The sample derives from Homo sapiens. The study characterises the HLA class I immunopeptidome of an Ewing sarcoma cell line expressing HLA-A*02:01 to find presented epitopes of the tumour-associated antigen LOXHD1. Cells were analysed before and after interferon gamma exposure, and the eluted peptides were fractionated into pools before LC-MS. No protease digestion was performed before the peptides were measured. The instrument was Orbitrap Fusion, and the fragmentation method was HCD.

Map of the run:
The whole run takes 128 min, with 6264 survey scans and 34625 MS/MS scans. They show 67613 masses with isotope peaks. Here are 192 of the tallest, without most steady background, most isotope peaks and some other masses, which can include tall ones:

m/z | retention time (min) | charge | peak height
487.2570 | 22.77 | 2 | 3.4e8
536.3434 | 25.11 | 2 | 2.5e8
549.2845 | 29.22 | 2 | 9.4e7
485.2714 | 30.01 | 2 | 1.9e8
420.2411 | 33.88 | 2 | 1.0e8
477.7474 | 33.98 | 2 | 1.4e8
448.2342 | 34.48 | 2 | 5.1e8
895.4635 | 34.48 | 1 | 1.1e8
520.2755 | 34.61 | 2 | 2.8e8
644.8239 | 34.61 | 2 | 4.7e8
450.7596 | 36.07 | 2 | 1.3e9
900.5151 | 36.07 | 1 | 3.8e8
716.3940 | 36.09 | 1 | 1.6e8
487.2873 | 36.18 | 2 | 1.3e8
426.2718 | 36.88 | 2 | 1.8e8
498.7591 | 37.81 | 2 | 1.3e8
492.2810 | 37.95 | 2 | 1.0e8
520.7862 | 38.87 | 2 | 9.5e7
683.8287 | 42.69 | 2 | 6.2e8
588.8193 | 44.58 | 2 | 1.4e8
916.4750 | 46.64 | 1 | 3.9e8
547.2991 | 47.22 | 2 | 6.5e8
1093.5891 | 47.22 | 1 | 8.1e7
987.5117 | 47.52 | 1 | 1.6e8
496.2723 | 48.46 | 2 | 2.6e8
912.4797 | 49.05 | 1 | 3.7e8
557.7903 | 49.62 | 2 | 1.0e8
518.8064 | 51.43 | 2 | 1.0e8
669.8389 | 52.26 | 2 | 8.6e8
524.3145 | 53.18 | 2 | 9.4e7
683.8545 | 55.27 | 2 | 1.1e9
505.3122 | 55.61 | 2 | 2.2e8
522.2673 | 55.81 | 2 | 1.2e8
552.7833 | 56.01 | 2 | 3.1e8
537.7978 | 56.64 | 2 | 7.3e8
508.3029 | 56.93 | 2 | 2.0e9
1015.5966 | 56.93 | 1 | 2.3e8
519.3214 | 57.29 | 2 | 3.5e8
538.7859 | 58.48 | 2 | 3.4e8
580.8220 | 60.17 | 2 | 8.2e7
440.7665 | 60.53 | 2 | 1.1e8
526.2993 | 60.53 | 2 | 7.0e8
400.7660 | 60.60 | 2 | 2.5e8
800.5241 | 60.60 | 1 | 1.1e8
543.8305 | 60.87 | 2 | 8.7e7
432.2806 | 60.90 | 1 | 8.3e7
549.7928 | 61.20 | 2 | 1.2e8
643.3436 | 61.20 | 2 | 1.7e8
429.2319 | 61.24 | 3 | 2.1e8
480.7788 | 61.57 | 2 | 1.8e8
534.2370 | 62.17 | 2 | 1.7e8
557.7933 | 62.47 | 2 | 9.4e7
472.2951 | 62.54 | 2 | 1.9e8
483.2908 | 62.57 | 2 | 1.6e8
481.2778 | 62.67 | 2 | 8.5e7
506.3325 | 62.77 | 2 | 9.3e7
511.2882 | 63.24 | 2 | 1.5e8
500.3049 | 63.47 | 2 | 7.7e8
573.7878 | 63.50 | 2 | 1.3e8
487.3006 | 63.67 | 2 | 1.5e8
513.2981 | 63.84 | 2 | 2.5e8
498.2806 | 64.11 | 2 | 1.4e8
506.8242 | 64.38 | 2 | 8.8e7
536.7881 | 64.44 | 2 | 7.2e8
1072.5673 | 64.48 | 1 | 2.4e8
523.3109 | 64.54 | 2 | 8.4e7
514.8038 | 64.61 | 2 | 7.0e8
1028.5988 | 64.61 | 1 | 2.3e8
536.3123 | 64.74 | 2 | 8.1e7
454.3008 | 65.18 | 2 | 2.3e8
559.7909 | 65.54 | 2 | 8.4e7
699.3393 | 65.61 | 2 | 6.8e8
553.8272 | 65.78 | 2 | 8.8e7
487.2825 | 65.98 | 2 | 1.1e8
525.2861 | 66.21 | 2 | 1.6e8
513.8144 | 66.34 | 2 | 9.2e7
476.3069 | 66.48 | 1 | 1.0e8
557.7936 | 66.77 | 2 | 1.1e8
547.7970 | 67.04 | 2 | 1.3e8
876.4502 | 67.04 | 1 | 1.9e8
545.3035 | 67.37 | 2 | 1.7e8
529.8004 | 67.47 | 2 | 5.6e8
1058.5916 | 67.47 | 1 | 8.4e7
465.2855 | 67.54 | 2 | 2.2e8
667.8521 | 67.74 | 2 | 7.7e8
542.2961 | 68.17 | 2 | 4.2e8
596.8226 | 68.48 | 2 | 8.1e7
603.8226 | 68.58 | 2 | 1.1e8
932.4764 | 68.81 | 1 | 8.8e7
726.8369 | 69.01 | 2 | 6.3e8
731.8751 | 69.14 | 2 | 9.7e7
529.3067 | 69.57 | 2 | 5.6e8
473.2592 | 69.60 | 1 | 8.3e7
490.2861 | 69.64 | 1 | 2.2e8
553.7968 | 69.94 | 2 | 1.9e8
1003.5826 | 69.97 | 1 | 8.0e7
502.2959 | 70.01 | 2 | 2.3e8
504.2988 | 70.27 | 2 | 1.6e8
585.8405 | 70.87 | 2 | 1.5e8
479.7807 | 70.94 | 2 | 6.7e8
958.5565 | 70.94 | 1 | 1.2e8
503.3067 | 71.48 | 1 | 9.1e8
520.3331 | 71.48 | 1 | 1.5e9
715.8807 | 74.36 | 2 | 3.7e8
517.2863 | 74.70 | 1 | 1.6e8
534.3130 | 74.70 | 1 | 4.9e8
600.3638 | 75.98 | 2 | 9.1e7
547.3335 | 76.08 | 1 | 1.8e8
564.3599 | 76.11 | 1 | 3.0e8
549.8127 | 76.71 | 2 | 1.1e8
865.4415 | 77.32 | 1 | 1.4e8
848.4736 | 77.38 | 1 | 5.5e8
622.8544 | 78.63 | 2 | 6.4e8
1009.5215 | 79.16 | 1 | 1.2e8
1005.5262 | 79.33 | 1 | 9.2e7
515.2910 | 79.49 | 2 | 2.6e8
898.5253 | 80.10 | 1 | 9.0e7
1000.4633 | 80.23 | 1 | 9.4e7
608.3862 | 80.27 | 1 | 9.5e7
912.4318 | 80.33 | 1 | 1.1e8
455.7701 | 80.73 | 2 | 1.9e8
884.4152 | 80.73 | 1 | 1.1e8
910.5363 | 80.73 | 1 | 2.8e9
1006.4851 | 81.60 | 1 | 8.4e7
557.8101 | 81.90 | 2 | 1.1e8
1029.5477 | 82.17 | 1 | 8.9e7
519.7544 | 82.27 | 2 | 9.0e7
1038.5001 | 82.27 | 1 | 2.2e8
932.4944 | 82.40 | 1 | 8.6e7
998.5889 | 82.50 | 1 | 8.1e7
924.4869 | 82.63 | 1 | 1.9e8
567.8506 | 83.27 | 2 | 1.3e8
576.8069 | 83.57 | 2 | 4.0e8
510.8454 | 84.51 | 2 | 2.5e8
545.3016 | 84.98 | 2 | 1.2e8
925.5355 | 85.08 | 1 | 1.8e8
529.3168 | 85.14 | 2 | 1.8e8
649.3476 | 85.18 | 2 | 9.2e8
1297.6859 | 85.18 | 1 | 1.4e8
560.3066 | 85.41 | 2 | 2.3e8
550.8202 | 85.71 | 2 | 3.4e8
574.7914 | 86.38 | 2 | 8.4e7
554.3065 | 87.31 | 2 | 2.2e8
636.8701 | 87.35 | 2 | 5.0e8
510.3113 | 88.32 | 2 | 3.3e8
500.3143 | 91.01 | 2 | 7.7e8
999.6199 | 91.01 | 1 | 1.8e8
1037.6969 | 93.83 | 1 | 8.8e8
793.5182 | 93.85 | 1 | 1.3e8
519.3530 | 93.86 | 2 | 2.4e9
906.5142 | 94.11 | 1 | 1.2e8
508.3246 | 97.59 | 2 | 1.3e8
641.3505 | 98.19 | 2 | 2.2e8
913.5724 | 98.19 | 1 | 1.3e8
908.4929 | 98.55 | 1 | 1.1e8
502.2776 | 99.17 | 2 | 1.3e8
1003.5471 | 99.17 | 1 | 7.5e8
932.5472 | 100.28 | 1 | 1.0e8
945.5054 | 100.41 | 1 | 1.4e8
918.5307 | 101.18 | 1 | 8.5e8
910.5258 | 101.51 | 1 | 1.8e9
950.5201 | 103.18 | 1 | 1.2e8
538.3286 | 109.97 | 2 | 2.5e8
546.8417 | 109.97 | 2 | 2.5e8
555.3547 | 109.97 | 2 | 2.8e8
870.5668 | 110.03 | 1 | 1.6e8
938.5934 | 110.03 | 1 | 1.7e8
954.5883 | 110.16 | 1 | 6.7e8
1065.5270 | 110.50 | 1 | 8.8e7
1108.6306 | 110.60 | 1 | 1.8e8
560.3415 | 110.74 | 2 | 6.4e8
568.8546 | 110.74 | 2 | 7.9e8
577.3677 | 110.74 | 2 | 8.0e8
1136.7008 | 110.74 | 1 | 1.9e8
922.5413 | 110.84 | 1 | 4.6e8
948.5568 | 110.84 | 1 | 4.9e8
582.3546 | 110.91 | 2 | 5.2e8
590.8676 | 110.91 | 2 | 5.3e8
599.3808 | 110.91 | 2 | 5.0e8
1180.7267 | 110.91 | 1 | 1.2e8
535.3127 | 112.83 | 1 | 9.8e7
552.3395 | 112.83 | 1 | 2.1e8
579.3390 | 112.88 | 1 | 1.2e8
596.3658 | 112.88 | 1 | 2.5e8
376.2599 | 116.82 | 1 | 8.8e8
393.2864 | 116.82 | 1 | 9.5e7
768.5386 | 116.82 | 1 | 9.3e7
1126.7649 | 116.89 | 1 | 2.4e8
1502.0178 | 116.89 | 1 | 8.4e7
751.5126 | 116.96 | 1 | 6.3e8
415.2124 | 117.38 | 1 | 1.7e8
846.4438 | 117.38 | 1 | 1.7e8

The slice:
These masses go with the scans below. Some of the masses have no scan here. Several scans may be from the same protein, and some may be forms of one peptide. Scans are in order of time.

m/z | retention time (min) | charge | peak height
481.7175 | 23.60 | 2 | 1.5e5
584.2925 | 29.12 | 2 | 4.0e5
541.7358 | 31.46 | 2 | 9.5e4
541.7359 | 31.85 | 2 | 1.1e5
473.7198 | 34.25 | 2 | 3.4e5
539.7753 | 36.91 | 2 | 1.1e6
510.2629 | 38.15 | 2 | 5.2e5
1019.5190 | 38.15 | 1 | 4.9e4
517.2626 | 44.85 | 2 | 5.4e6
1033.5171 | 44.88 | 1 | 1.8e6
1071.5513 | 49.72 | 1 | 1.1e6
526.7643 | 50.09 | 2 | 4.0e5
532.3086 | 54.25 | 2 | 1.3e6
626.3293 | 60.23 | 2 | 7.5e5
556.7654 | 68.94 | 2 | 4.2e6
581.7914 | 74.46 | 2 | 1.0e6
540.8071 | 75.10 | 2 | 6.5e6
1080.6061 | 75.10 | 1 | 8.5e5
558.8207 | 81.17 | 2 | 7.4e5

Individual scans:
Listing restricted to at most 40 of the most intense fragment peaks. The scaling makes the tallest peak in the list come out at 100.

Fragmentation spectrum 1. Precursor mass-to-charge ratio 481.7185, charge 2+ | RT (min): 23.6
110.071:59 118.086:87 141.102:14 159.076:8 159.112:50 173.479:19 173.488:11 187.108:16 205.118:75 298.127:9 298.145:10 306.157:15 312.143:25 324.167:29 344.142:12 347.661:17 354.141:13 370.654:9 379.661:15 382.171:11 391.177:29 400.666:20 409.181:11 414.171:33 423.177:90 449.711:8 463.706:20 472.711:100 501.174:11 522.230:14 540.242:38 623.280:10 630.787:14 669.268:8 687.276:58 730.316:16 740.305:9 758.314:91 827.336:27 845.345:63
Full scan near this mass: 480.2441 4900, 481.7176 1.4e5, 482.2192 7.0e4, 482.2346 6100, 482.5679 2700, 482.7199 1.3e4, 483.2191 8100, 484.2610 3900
Proposed peptide: SVHTDM[+15.9949]ASV
Posterior probability: 99%
From: Segment polarity protein dishevelled homolog DVL-2 (DVL2, O14641)
Explained peaks: imm H (110.071), y1 (118.086), int. AS (159.076), a2 (159.112), b2 (187.108), y2 (205.118), b3-H2O (306.157), b3 (324.167), b6^2+ (344.142), int. HTD (354.141), b7-H2O^2+ (370.654), b7^2+ (379.661), b8-H2O^2+ (414.171), b8^2+ (423.177), parent-H2O^2+ (472.711), int. HTDM[+15.9949] (501.174), b5-H2O (522.230), b5 (540.242), b6-CH4SO (623.280), b6-H2O (669.268), b6 (687.276), a7 (730.316), b7-H2O (740.305), b7 (758.314), b8-H2O (827.336), b8 (845.345)

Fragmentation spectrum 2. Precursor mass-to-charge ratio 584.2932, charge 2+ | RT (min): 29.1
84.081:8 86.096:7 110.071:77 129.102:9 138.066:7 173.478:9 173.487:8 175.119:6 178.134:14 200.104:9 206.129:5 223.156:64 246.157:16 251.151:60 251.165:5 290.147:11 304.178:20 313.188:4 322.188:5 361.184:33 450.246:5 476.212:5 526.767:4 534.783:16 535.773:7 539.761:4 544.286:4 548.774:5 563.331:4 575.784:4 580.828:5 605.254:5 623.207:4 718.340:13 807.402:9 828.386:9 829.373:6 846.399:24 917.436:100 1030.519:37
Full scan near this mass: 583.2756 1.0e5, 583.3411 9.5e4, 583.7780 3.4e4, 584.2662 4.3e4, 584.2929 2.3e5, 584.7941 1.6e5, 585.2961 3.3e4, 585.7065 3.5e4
Proposed peptide: HLAQIEDDRA
Posterior probability: 99%
From: Structural maintenance of chromosomes flexible hinge domain-containing protein 1 (SMCHD1, A6NHR9)
Explained peaks: imm L/I (86.096), imm H (110.071), int. AQ (200.104), a2 (223.156), y2 (246.157), b2 (251.151), b3-H2O (304.178), int. LAQ (313.188), b3 (322.188), y3 (361.184), b4 (450.246), y4 (476.212), b5 (563.331), parent-NH3^2+ (575.784), y5 (605.254), y6 (718.340), b7 (807.402), y7-H2O (828.386), y7-NH3 (829.373), y7 (846.399), y8 (917.436), y9 (1030.519)

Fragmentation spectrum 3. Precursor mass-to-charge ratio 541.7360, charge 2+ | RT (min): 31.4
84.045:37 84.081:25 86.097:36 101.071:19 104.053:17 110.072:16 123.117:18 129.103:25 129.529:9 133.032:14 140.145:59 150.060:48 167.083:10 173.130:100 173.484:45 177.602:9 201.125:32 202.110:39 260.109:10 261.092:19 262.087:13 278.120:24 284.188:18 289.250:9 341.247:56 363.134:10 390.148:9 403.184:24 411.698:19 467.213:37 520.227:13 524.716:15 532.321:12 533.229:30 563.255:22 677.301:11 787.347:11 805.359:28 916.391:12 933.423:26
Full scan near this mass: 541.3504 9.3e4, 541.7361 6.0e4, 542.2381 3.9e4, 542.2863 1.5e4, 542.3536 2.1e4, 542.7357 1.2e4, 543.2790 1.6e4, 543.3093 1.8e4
Proposed peptide: SLSQM[+15.9949]NQQM
Posterior probability: 99%
From: Stromal membrane-associated protein 1 (SMAP1, Q8IYB5)
Explained peaks: imm Q-NH3 (84.045), imm L/I (86.097), imm Q (101.071), imm M (104.053), y1 (150.060), a2 (173.130), b2 (201.125), y2-H2O (260.109), y2-NH3 (261.092), int. M[+15.9949]N (262.087), y2 (278.120), int. QM[+15.9949]N (390.148), y4 (520.227), parent-NH3^2+ (533.229), b5 (563.255), b6 (677.301), b7-H2O (787.347), b7 (805.359), b8-NH3 (916.391), b8 (933.423)

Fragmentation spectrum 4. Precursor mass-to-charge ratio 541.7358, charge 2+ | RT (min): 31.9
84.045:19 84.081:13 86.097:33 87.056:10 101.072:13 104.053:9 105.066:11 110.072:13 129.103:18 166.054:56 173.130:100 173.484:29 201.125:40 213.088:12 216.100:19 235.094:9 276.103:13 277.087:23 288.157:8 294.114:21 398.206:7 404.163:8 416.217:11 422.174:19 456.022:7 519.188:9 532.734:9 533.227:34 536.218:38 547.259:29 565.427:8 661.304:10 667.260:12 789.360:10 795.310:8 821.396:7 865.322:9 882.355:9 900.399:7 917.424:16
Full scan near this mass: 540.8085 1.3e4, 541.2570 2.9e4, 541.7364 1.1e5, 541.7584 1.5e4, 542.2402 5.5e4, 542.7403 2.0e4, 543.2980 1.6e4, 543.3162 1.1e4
Proposed peptide: SLSQMNQQM[+15.9949]
Posterior probability: 99%
From: Stromal membrane-associated protein 1 (SMAP1, Q8IYB5)
Explained peaks: imm Q-NH3 (84.045), imm L/I (86.097), imm N (87.056), imm Q (101.072), imm M (104.053), y1 (166.054), a2 (173.130), b2 (201.125), int. SQ (216.100), y2-H2O (276.103), y2-NH3 (277.087), b3 (288.157), y2 (294.114), b4-H2O (398.206), y3-H2O (404.163), b4 (416.217), y3 (422.174), y4-NH3 (519.188), parent-H2O^2+ (532.734), parent-NH3^2+ (533.227), y4 (536.218), b5 (547.259), b6 (661.304), y5 (667.260), b7 (789.360), y7-NH3 (865.322), y7 (882.355), b8-NH3 (900.399), b8 (917.424)

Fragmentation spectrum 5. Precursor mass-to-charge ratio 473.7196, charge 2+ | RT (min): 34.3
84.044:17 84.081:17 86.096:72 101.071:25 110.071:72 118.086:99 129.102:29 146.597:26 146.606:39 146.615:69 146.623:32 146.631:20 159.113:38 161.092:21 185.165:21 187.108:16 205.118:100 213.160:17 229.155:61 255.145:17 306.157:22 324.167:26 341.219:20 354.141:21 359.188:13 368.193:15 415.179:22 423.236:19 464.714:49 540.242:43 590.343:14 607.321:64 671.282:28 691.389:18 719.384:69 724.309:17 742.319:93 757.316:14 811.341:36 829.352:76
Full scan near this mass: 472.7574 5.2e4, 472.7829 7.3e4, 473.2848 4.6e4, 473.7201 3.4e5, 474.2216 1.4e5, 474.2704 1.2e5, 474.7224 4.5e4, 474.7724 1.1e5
Against scan 1, the neutral mass is about 16.00 Da lighter. Recurring here: scan 1's b2, b3, b5, y1 and y2. Shifted by that mass, divided by the ion's charge: scan 1's b6 to 671.282, b7 to 742.319, b8 to 829.352, b8^2+ to 415.179.
Proposed peptide: SVHTDMASV
Posterior probability: 99%
From: Segment polarity protein dishevelled homolog DVL-2 (DVL2, O14641)
Explained peaks: imm H (110.071), y1 (118.086), a2 (159.113), b2 (187.108), y2 (205.118), b3-H2O (306.157), b3 (324.167), int. HTD (354.141), b8^2+ (415.179), parent-H2O^2+ (464.714), b5 (540.242), b6 (671.282), b7-H2O (724.309), b7 (742.319), b8-H2O (811.341), b8 (829.352)

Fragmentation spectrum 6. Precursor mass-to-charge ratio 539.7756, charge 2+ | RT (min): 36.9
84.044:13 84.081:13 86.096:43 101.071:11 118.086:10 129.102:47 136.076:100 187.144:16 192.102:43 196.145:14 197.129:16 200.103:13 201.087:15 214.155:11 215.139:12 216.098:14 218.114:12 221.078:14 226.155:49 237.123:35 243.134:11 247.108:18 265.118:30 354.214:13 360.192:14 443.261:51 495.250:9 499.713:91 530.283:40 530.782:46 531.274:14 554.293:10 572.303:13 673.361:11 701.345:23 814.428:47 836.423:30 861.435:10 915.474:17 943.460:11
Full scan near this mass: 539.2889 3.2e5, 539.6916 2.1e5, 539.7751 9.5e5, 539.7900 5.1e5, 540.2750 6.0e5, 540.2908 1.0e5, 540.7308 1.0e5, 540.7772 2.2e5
Proposed peptide: YTLEEPKQA
Posterior probability: 99%
From: Syndecan-3 (SDC3, O75056)
Explained peaks: imm E-H2O (84.044), imm K-NH3 (84.081), imm L/I (86.096), imm Q (101.071), imm Y (136.076), int. TL-CO (187.144), int. TL-H2O (197.129), y2-H2O (200.103), y2-NH3 (201.087), int. TL (215.139), y2 (218.114), int. PK (226.155), a2 (237.123), int. LE (243.134), b2-H2O (247.108), b2 (265.118), int. PKQ (354.214), b3-H2O (360.192), y4 (443.261), b8^2+ (495.250), y5-H2O (554.293), y5 (572.303), y6 (701.345), y7 (814.428), b7 (861.435), y8 (915.474)

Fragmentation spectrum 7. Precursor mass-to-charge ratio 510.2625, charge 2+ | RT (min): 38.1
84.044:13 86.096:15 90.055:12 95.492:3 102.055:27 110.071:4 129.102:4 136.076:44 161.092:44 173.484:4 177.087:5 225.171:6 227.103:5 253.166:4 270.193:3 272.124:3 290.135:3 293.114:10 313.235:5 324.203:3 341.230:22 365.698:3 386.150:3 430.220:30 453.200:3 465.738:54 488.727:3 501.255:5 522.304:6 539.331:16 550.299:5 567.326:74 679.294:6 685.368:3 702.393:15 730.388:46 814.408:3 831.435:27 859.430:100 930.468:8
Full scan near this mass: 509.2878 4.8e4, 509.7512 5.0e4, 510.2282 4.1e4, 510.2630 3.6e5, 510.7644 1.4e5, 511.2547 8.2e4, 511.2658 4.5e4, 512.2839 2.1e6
Proposed peptide: RLAPEYEAA
Posterior probability: 99%
From: Protein disulfide-isomerase A3 (PDIA3, P30101)
Explained peaks: imm E-H2O (84.044), imm L/I (86.096), y1 (90.055), imm E (102.055), imm Y (136.076), y2 (161.092), int. PE (227.103), b2-NH3 (253.166), b2 (270.193), y3-H2O (272.124), y3 (290.135), int. EY (293.114), a3 (313.235), b3-NH3 (324.203), b3 (341.230), b6^2+ (365.698), b7^2+ (430.220), y4 (453.200), b8^2+ (465.738), parent-H2O^2+ (501.255), a5 (539.331), b5-NH3 (550.299), b5 (567.326), y6 (679.294), a6 (702.393), b6 (730.388), a7 (831.435), b7 (859.430), b8 (930.468)

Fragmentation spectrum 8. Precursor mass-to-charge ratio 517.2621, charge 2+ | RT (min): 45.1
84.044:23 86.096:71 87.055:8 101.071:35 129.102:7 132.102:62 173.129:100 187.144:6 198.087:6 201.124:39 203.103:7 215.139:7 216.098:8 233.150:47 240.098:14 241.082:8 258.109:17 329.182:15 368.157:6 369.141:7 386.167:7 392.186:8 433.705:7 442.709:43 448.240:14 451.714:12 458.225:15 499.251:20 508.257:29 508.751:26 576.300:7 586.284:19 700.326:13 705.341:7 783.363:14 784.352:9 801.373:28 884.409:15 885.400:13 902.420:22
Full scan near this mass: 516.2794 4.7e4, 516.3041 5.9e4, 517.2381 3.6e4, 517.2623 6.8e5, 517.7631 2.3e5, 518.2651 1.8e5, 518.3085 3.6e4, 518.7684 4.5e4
Proposed peptide: SLQEQNTTL
Posterior probability: 99%
From: Girdin (CCDC88A, Q3V6T2)
Explained peaks: imm E-H2O (84.044), imm L/I (86.096), imm N (87.055), imm Q (101.071), y1 (132.102), a2 (173.129), int. NT-H2O (198.087), b2 (201.124), int. TT (203.103), y2-H2O (215.139), int. NT (216.098), y2 (233.150), int. QE-H2O (240.098), int. QE (258.109), b3 (329.182), int. QEQ-H2O (368.157), int. QEQ (386.167), y4 (448.240), b4 (458.225), int. LQEQ (499.251), parent-H2O^2+ (508.257), parent-NH3^2+ (508.751), y5 (576.300), b5 (586.284), b6 (700.326), y6 (705.341), b7-H2O (783.363), b7-NH3 (784.352), b7 (801.373), b8-H2O (884.409), b8-NH3 (885.400), b8 (902.420)

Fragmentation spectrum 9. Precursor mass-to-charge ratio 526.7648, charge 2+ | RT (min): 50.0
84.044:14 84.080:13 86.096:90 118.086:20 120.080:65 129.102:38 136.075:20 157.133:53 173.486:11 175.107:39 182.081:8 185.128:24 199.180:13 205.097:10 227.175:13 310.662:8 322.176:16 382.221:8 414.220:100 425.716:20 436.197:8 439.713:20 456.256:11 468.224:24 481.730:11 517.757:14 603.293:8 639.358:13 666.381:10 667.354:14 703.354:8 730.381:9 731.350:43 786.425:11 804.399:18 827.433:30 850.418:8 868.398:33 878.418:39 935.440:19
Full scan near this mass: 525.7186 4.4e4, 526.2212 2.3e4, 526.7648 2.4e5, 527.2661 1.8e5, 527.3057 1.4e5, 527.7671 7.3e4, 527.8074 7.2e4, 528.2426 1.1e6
Proposed peptide: ALDRM[+15.9949]QFGV
Posterior probability: 99%
From: Glutaryl-CoA dehydrogenase, mitochondrial (GCDH, Q92947)
Explained peaks: imm Q-NH3 (84.044), imm L/I (86.096), y1 (118.086), imm F (120.080), a2 (157.133), y2 (175.107), b2 (185.128), int. FG (205.097), y3 (322.176), b7^2+ (439.713), b4 (456.256), b8^2+ (468.224), parent-H2O^2+ (517.757), b5 (603.293), b6-CH4SO (667.354), a6 (703.354), b6 (731.350), y7-CH4SO (804.399), a7 (850.418), y7 (868.398), b7 (878.418), b8 (935.440)

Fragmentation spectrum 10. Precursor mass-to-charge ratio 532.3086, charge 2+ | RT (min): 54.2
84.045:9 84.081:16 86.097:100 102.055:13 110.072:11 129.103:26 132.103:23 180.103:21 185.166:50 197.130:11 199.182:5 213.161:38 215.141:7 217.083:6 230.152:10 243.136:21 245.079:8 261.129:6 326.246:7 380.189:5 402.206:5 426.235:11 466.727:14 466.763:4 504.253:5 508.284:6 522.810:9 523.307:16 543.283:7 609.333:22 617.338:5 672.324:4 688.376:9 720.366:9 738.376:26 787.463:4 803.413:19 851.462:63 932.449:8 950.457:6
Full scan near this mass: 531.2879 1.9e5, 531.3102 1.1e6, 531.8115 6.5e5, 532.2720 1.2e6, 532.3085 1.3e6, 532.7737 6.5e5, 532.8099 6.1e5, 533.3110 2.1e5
Proposed peptide: VLLETKTM[+15.9949]L
Posterior probability: 99%
From: Girdin (CCDC88A, Q3V6T2)
Explained peaks: imm E-H2O (84.045), imm K-NH3 (84.081), imm L/I (86.097), imm E (102.055), y1 (132.103), a2 (185.166), b2 (213.161), y2-CH4SO (215.141), int. TK (230.152), int. LE (243.136), b3 (326.246), y3 (380.189), y7^2+ (426.235), b8^2+ (466.763), y4 (508.284), parent-H2O^2+ (523.307), y5 (609.333), y6-H2O (720.366), y6 (738.376), y7-CH4SO (787.463), y7 (851.462)
Likely co-fragmented peptide: LM[+15.9949]KDLADEL/2 at m/z 532.27, with b2 (261.129), b4 (504.253), b5 (617.338), b6 (688.376), b8 (932.449), y8 (950.457)

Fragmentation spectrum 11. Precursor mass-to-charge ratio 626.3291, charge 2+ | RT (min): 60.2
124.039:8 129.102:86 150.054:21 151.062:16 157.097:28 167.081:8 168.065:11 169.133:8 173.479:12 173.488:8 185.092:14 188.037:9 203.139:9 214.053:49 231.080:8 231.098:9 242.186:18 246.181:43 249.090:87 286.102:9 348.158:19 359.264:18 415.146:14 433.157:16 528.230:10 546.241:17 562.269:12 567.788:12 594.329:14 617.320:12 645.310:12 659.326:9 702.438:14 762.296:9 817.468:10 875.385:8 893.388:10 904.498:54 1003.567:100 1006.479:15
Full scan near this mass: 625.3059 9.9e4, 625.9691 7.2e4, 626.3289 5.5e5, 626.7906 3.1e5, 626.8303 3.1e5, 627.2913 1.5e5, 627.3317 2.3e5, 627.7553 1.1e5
Proposed peptide: TM[+15.9949]VSDTEILKV
Posterior probability: 99%
From: Constitutive coactivator of peroxisome proliferator-activated receptor gamma (FAM120B, Q96EK7)
Explained peaks: b2-CH4SO (185.092), b2-H2O (231.080), int. TE (231.098), int. LK (242.186), y2 (246.181), b2 (249.090), b3 (348.158), y3 (359.264), int. SDTE (433.157), b10^2+ (567.788), parent-CH4SO^2+ (594.329), parent-H2O^2+ (617.320), y6 (702.438), b7-H2O (762.296), y7 (817.468), b8-H2O (875.385), b8 (893.388), y8 (904.498), y9 (1003.567), b9 (1006.479)

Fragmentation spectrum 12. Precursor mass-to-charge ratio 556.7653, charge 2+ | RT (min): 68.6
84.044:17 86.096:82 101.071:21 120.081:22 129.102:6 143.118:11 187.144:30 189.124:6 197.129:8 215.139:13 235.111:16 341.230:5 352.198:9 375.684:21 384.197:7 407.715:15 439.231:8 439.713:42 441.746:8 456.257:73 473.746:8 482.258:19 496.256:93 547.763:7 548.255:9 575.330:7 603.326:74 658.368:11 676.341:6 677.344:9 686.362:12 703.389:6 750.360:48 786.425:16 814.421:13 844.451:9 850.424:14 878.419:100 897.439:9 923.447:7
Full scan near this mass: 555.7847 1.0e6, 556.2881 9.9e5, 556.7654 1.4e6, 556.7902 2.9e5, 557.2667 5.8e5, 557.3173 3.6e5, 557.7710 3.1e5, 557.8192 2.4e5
Proposed peptide: RLADFM[+15.9949]QLC
Posterior probability: 99%
From: Glutathione-specific gamma-glutamylcyclotransferase 1 (CHAC1, Q9BUX1)
Explained peaks: imm Q-NH3 (84.044), imm L/I (86.096), imm Q (101.071), imm F (120.081), y2 (235.111), b3 (341.230), b6^2+ (375.684), b4-NH3 (439.231), b7^2+ (439.713), b4 (456.257), b8^2+ (496.256), parent-H2O^2+ (547.763), parent-NH3^2+ (548.255), a5 (575.330), b5 (603.326), b6-CH4SO (686.362), b6 (750.360), b7-CH4SO (814.421), a7 (850.424), b7 (878.419)

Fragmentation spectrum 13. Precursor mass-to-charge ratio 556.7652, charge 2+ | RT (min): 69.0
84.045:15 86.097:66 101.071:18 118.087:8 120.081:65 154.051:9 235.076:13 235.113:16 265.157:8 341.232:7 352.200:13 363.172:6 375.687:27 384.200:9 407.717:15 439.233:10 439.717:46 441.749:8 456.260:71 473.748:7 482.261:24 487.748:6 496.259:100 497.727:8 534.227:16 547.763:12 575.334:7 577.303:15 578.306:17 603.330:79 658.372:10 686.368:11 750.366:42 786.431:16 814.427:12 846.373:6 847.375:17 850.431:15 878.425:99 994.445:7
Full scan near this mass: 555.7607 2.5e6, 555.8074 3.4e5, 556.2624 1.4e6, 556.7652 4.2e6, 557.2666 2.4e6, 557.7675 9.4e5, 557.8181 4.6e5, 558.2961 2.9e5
Same precursor as scan 12 and at about the same time. Shared peaks include scan 12's b4, b5, b6, b6^2+, b7, b7^2+, b8^2+ and y2.
Proposed peptide: RLADFM[+15.9949]QLC
Posterior probability: 99%
From: Glutathione-specific gamma-glutamylcyclotransferase 1 (CHAC1, Q9BUX1)
Explained peaks: imm Q-NH3 (84.045), imm L/I (86.097), imm Q (101.071), imm F (120.081), y2 (235.113), b3 (341.232), y3 (363.172), b6^2+ (375.687), b4-NH3 (439.233), b7^2+ (439.717), b4 (456.260), b8-NH3^2+ (487.748), b8^2+ (496.259), parent-H2O^2+ (547.763), a5 (575.334), b5 (603.330), b6-CH4SO (686.368), b6 (750.366), b7-CH4SO (814.427), a7 (850.431), b7 (878.425)

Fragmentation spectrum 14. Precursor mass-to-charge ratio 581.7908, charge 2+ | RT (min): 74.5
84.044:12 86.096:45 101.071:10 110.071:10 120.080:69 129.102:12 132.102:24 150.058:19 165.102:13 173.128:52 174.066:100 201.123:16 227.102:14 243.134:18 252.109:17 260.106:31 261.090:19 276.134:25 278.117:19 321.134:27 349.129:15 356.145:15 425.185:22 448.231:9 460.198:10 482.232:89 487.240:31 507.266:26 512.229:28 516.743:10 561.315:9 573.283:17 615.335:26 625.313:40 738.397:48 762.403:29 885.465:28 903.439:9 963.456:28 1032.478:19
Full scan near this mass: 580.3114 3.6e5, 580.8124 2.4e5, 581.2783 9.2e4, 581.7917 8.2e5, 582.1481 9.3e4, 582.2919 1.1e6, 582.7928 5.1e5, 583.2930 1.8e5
Proposed peptide: IM[+15.9949]HNLIFQM
Posterior probability: 99%
From: Structural maintenance of chromosomes flexible hinge domain-containing protein 1 (SMCHD1, A6NHR9)
Explained peaks: imm Q-NH3 (84.044), imm L/I (86.096), imm Q (101.071), imm H (110.071), imm F (120.080), y1 (150.058), y2-H2O (260.106), y2-NH3 (261.090), y2 (278.117), y3 (425.185), b4-CH4SO (448.231), b8^2+ (507.266), b4 (512.229), b5-CH4SO (561.315), parent-NH3^2+ (573.283), b5 (625.313), b6 (738.397), b7 (885.465)

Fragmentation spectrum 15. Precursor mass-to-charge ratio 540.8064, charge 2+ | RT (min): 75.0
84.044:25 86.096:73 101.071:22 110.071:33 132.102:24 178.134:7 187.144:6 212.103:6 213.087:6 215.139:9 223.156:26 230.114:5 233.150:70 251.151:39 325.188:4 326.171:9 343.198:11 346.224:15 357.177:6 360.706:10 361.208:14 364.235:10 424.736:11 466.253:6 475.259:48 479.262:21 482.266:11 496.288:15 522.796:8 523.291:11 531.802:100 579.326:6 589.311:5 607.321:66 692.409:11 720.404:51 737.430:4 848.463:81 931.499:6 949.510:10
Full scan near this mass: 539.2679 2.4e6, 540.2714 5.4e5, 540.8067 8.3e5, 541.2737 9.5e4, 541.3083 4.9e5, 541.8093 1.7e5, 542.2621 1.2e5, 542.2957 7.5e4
Proposed peptide: HLLDQIQTL
Posterior probability: 99%
From: Girdin (CCDC88A, Q3V6T2)
Explained peaks: imm Q-NH3 (84.044), imm L/I (86.096), imm Q (101.071), imm H (110.071), y1 (132.102), int. QT-H2O (212.103), y2-H2O (215.139), a2 (223.156), int. QT (230.114), y2 (233.150), b2 (251.151), y3-H2O (343.198), b3-H2O (346.224), int. LDQ (357.177), b6^2+ (360.706), y3 (361.208), b3 (364.235), b7^2+ (424.736), b8-H2O^2+ (466.253), b8^2+ (475.259), b4 (479.262), parent-H2O^2+ (531.802), a5 (579.326), b5-H2O (589.311), b5 (607.321), a6 (692.409), b6 (720.404), b7 (848.463), b8-H2O (931.499), b8 (949.510)

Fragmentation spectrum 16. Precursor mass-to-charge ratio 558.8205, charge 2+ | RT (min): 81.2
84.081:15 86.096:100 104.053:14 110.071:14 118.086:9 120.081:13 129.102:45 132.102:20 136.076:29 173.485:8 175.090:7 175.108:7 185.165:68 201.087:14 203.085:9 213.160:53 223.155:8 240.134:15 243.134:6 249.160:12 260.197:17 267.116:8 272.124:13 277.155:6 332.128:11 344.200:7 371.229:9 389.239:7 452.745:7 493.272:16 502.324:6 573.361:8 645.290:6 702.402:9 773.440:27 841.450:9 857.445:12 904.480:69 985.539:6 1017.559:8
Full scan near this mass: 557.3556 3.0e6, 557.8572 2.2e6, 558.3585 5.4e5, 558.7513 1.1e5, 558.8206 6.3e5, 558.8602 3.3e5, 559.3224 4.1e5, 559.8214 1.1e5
Proposed peptide: VLMAEALEKL
Posterior probability: 99%
From: Bromodomain-containing protein 4 (BRD4, O60885)
Explained peaks: imm K-NH3 (84.081), imm L/I (86.096), imm M (104.053), y1 (132.102), int. MA-CO (175.090), a2 (185.165), int. AE (201.087), int. MA (203.085), b2 (213.160), int. LE (243.134), y2 (260.197), int. AEA (272.124), int. MAE (332.128), b3 (344.200), y3-H2O (371.229), y3 (389.239), y8^2+ (452.745), b9^2+ (493.272), y4 (502.324), y5 (573.361), y6 (702.402), y7 (773.440), b8 (857.445), y8 (904.480), b9 (985.539), y9 (1017.559)

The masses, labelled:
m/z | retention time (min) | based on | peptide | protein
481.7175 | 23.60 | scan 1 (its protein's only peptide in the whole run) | SVHTDM[+15.9949]ASV | DVL2 (rests on one peptide)
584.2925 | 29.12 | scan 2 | HLAQIEDDRA | SMCHD1
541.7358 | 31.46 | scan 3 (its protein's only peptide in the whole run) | SLSQM[+15.9949]NQQM | SMAP1 (rests on one peptide)
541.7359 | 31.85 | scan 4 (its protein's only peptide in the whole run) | SLSQMNQQM[+15.9949] | SMAP1 (rests on one peptide)
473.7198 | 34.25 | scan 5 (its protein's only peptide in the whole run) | SVHTDMASV | DVL2 (rests on one peptide)
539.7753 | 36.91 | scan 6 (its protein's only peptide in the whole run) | YTLEEPKQA | SDC3 (rests on one peptide)
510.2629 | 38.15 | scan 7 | RLAPEYEAA | PDIA3
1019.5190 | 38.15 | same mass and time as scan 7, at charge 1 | RLAPEYEAA | PDIA3
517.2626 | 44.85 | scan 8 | SLQEQNTTL | CCDC88A
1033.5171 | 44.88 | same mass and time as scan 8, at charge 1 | SLQEQNTTL | CCDC88A
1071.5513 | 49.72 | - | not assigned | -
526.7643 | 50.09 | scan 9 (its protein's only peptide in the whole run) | ALDRM[+15.9949]QFGV | GCDH (rests on one peptide)
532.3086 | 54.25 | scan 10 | VLLETKTM[+15.9949]L | CCDC88A
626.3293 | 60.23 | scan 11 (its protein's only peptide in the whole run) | TM[+15.9949]VSDTEILKV | FAM120B (rests on one peptide)
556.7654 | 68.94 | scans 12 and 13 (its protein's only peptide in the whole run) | RLADFM[+15.9949]QLC | CHAC1 (rests on one peptide)
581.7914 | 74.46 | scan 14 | IM[+15.9949]HNLIFQM | SMCHD1
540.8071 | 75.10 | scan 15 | HLLDQIQTL | CCDC88A
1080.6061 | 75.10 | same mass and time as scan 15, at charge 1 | HLLDQIQTL | CCDC88A
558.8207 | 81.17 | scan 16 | VLMAEALEKL | BRD4

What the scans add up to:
- Scans 2 and 14: 2 peptides of Structural maintenance of chromosomes flexible hinge domain-containing protein 1 (SMCHD1, A6NHR9). These scans cover residues 1065-1073 and 1728-1737 of its 2005 residues.
- Scans 8, 10 and 15: 3 peptides of Girdin (CCDC88A, Q3V6T2). These scans cover residues 355-363, 1092-1100 and 1326-1334 of its 1871 residues.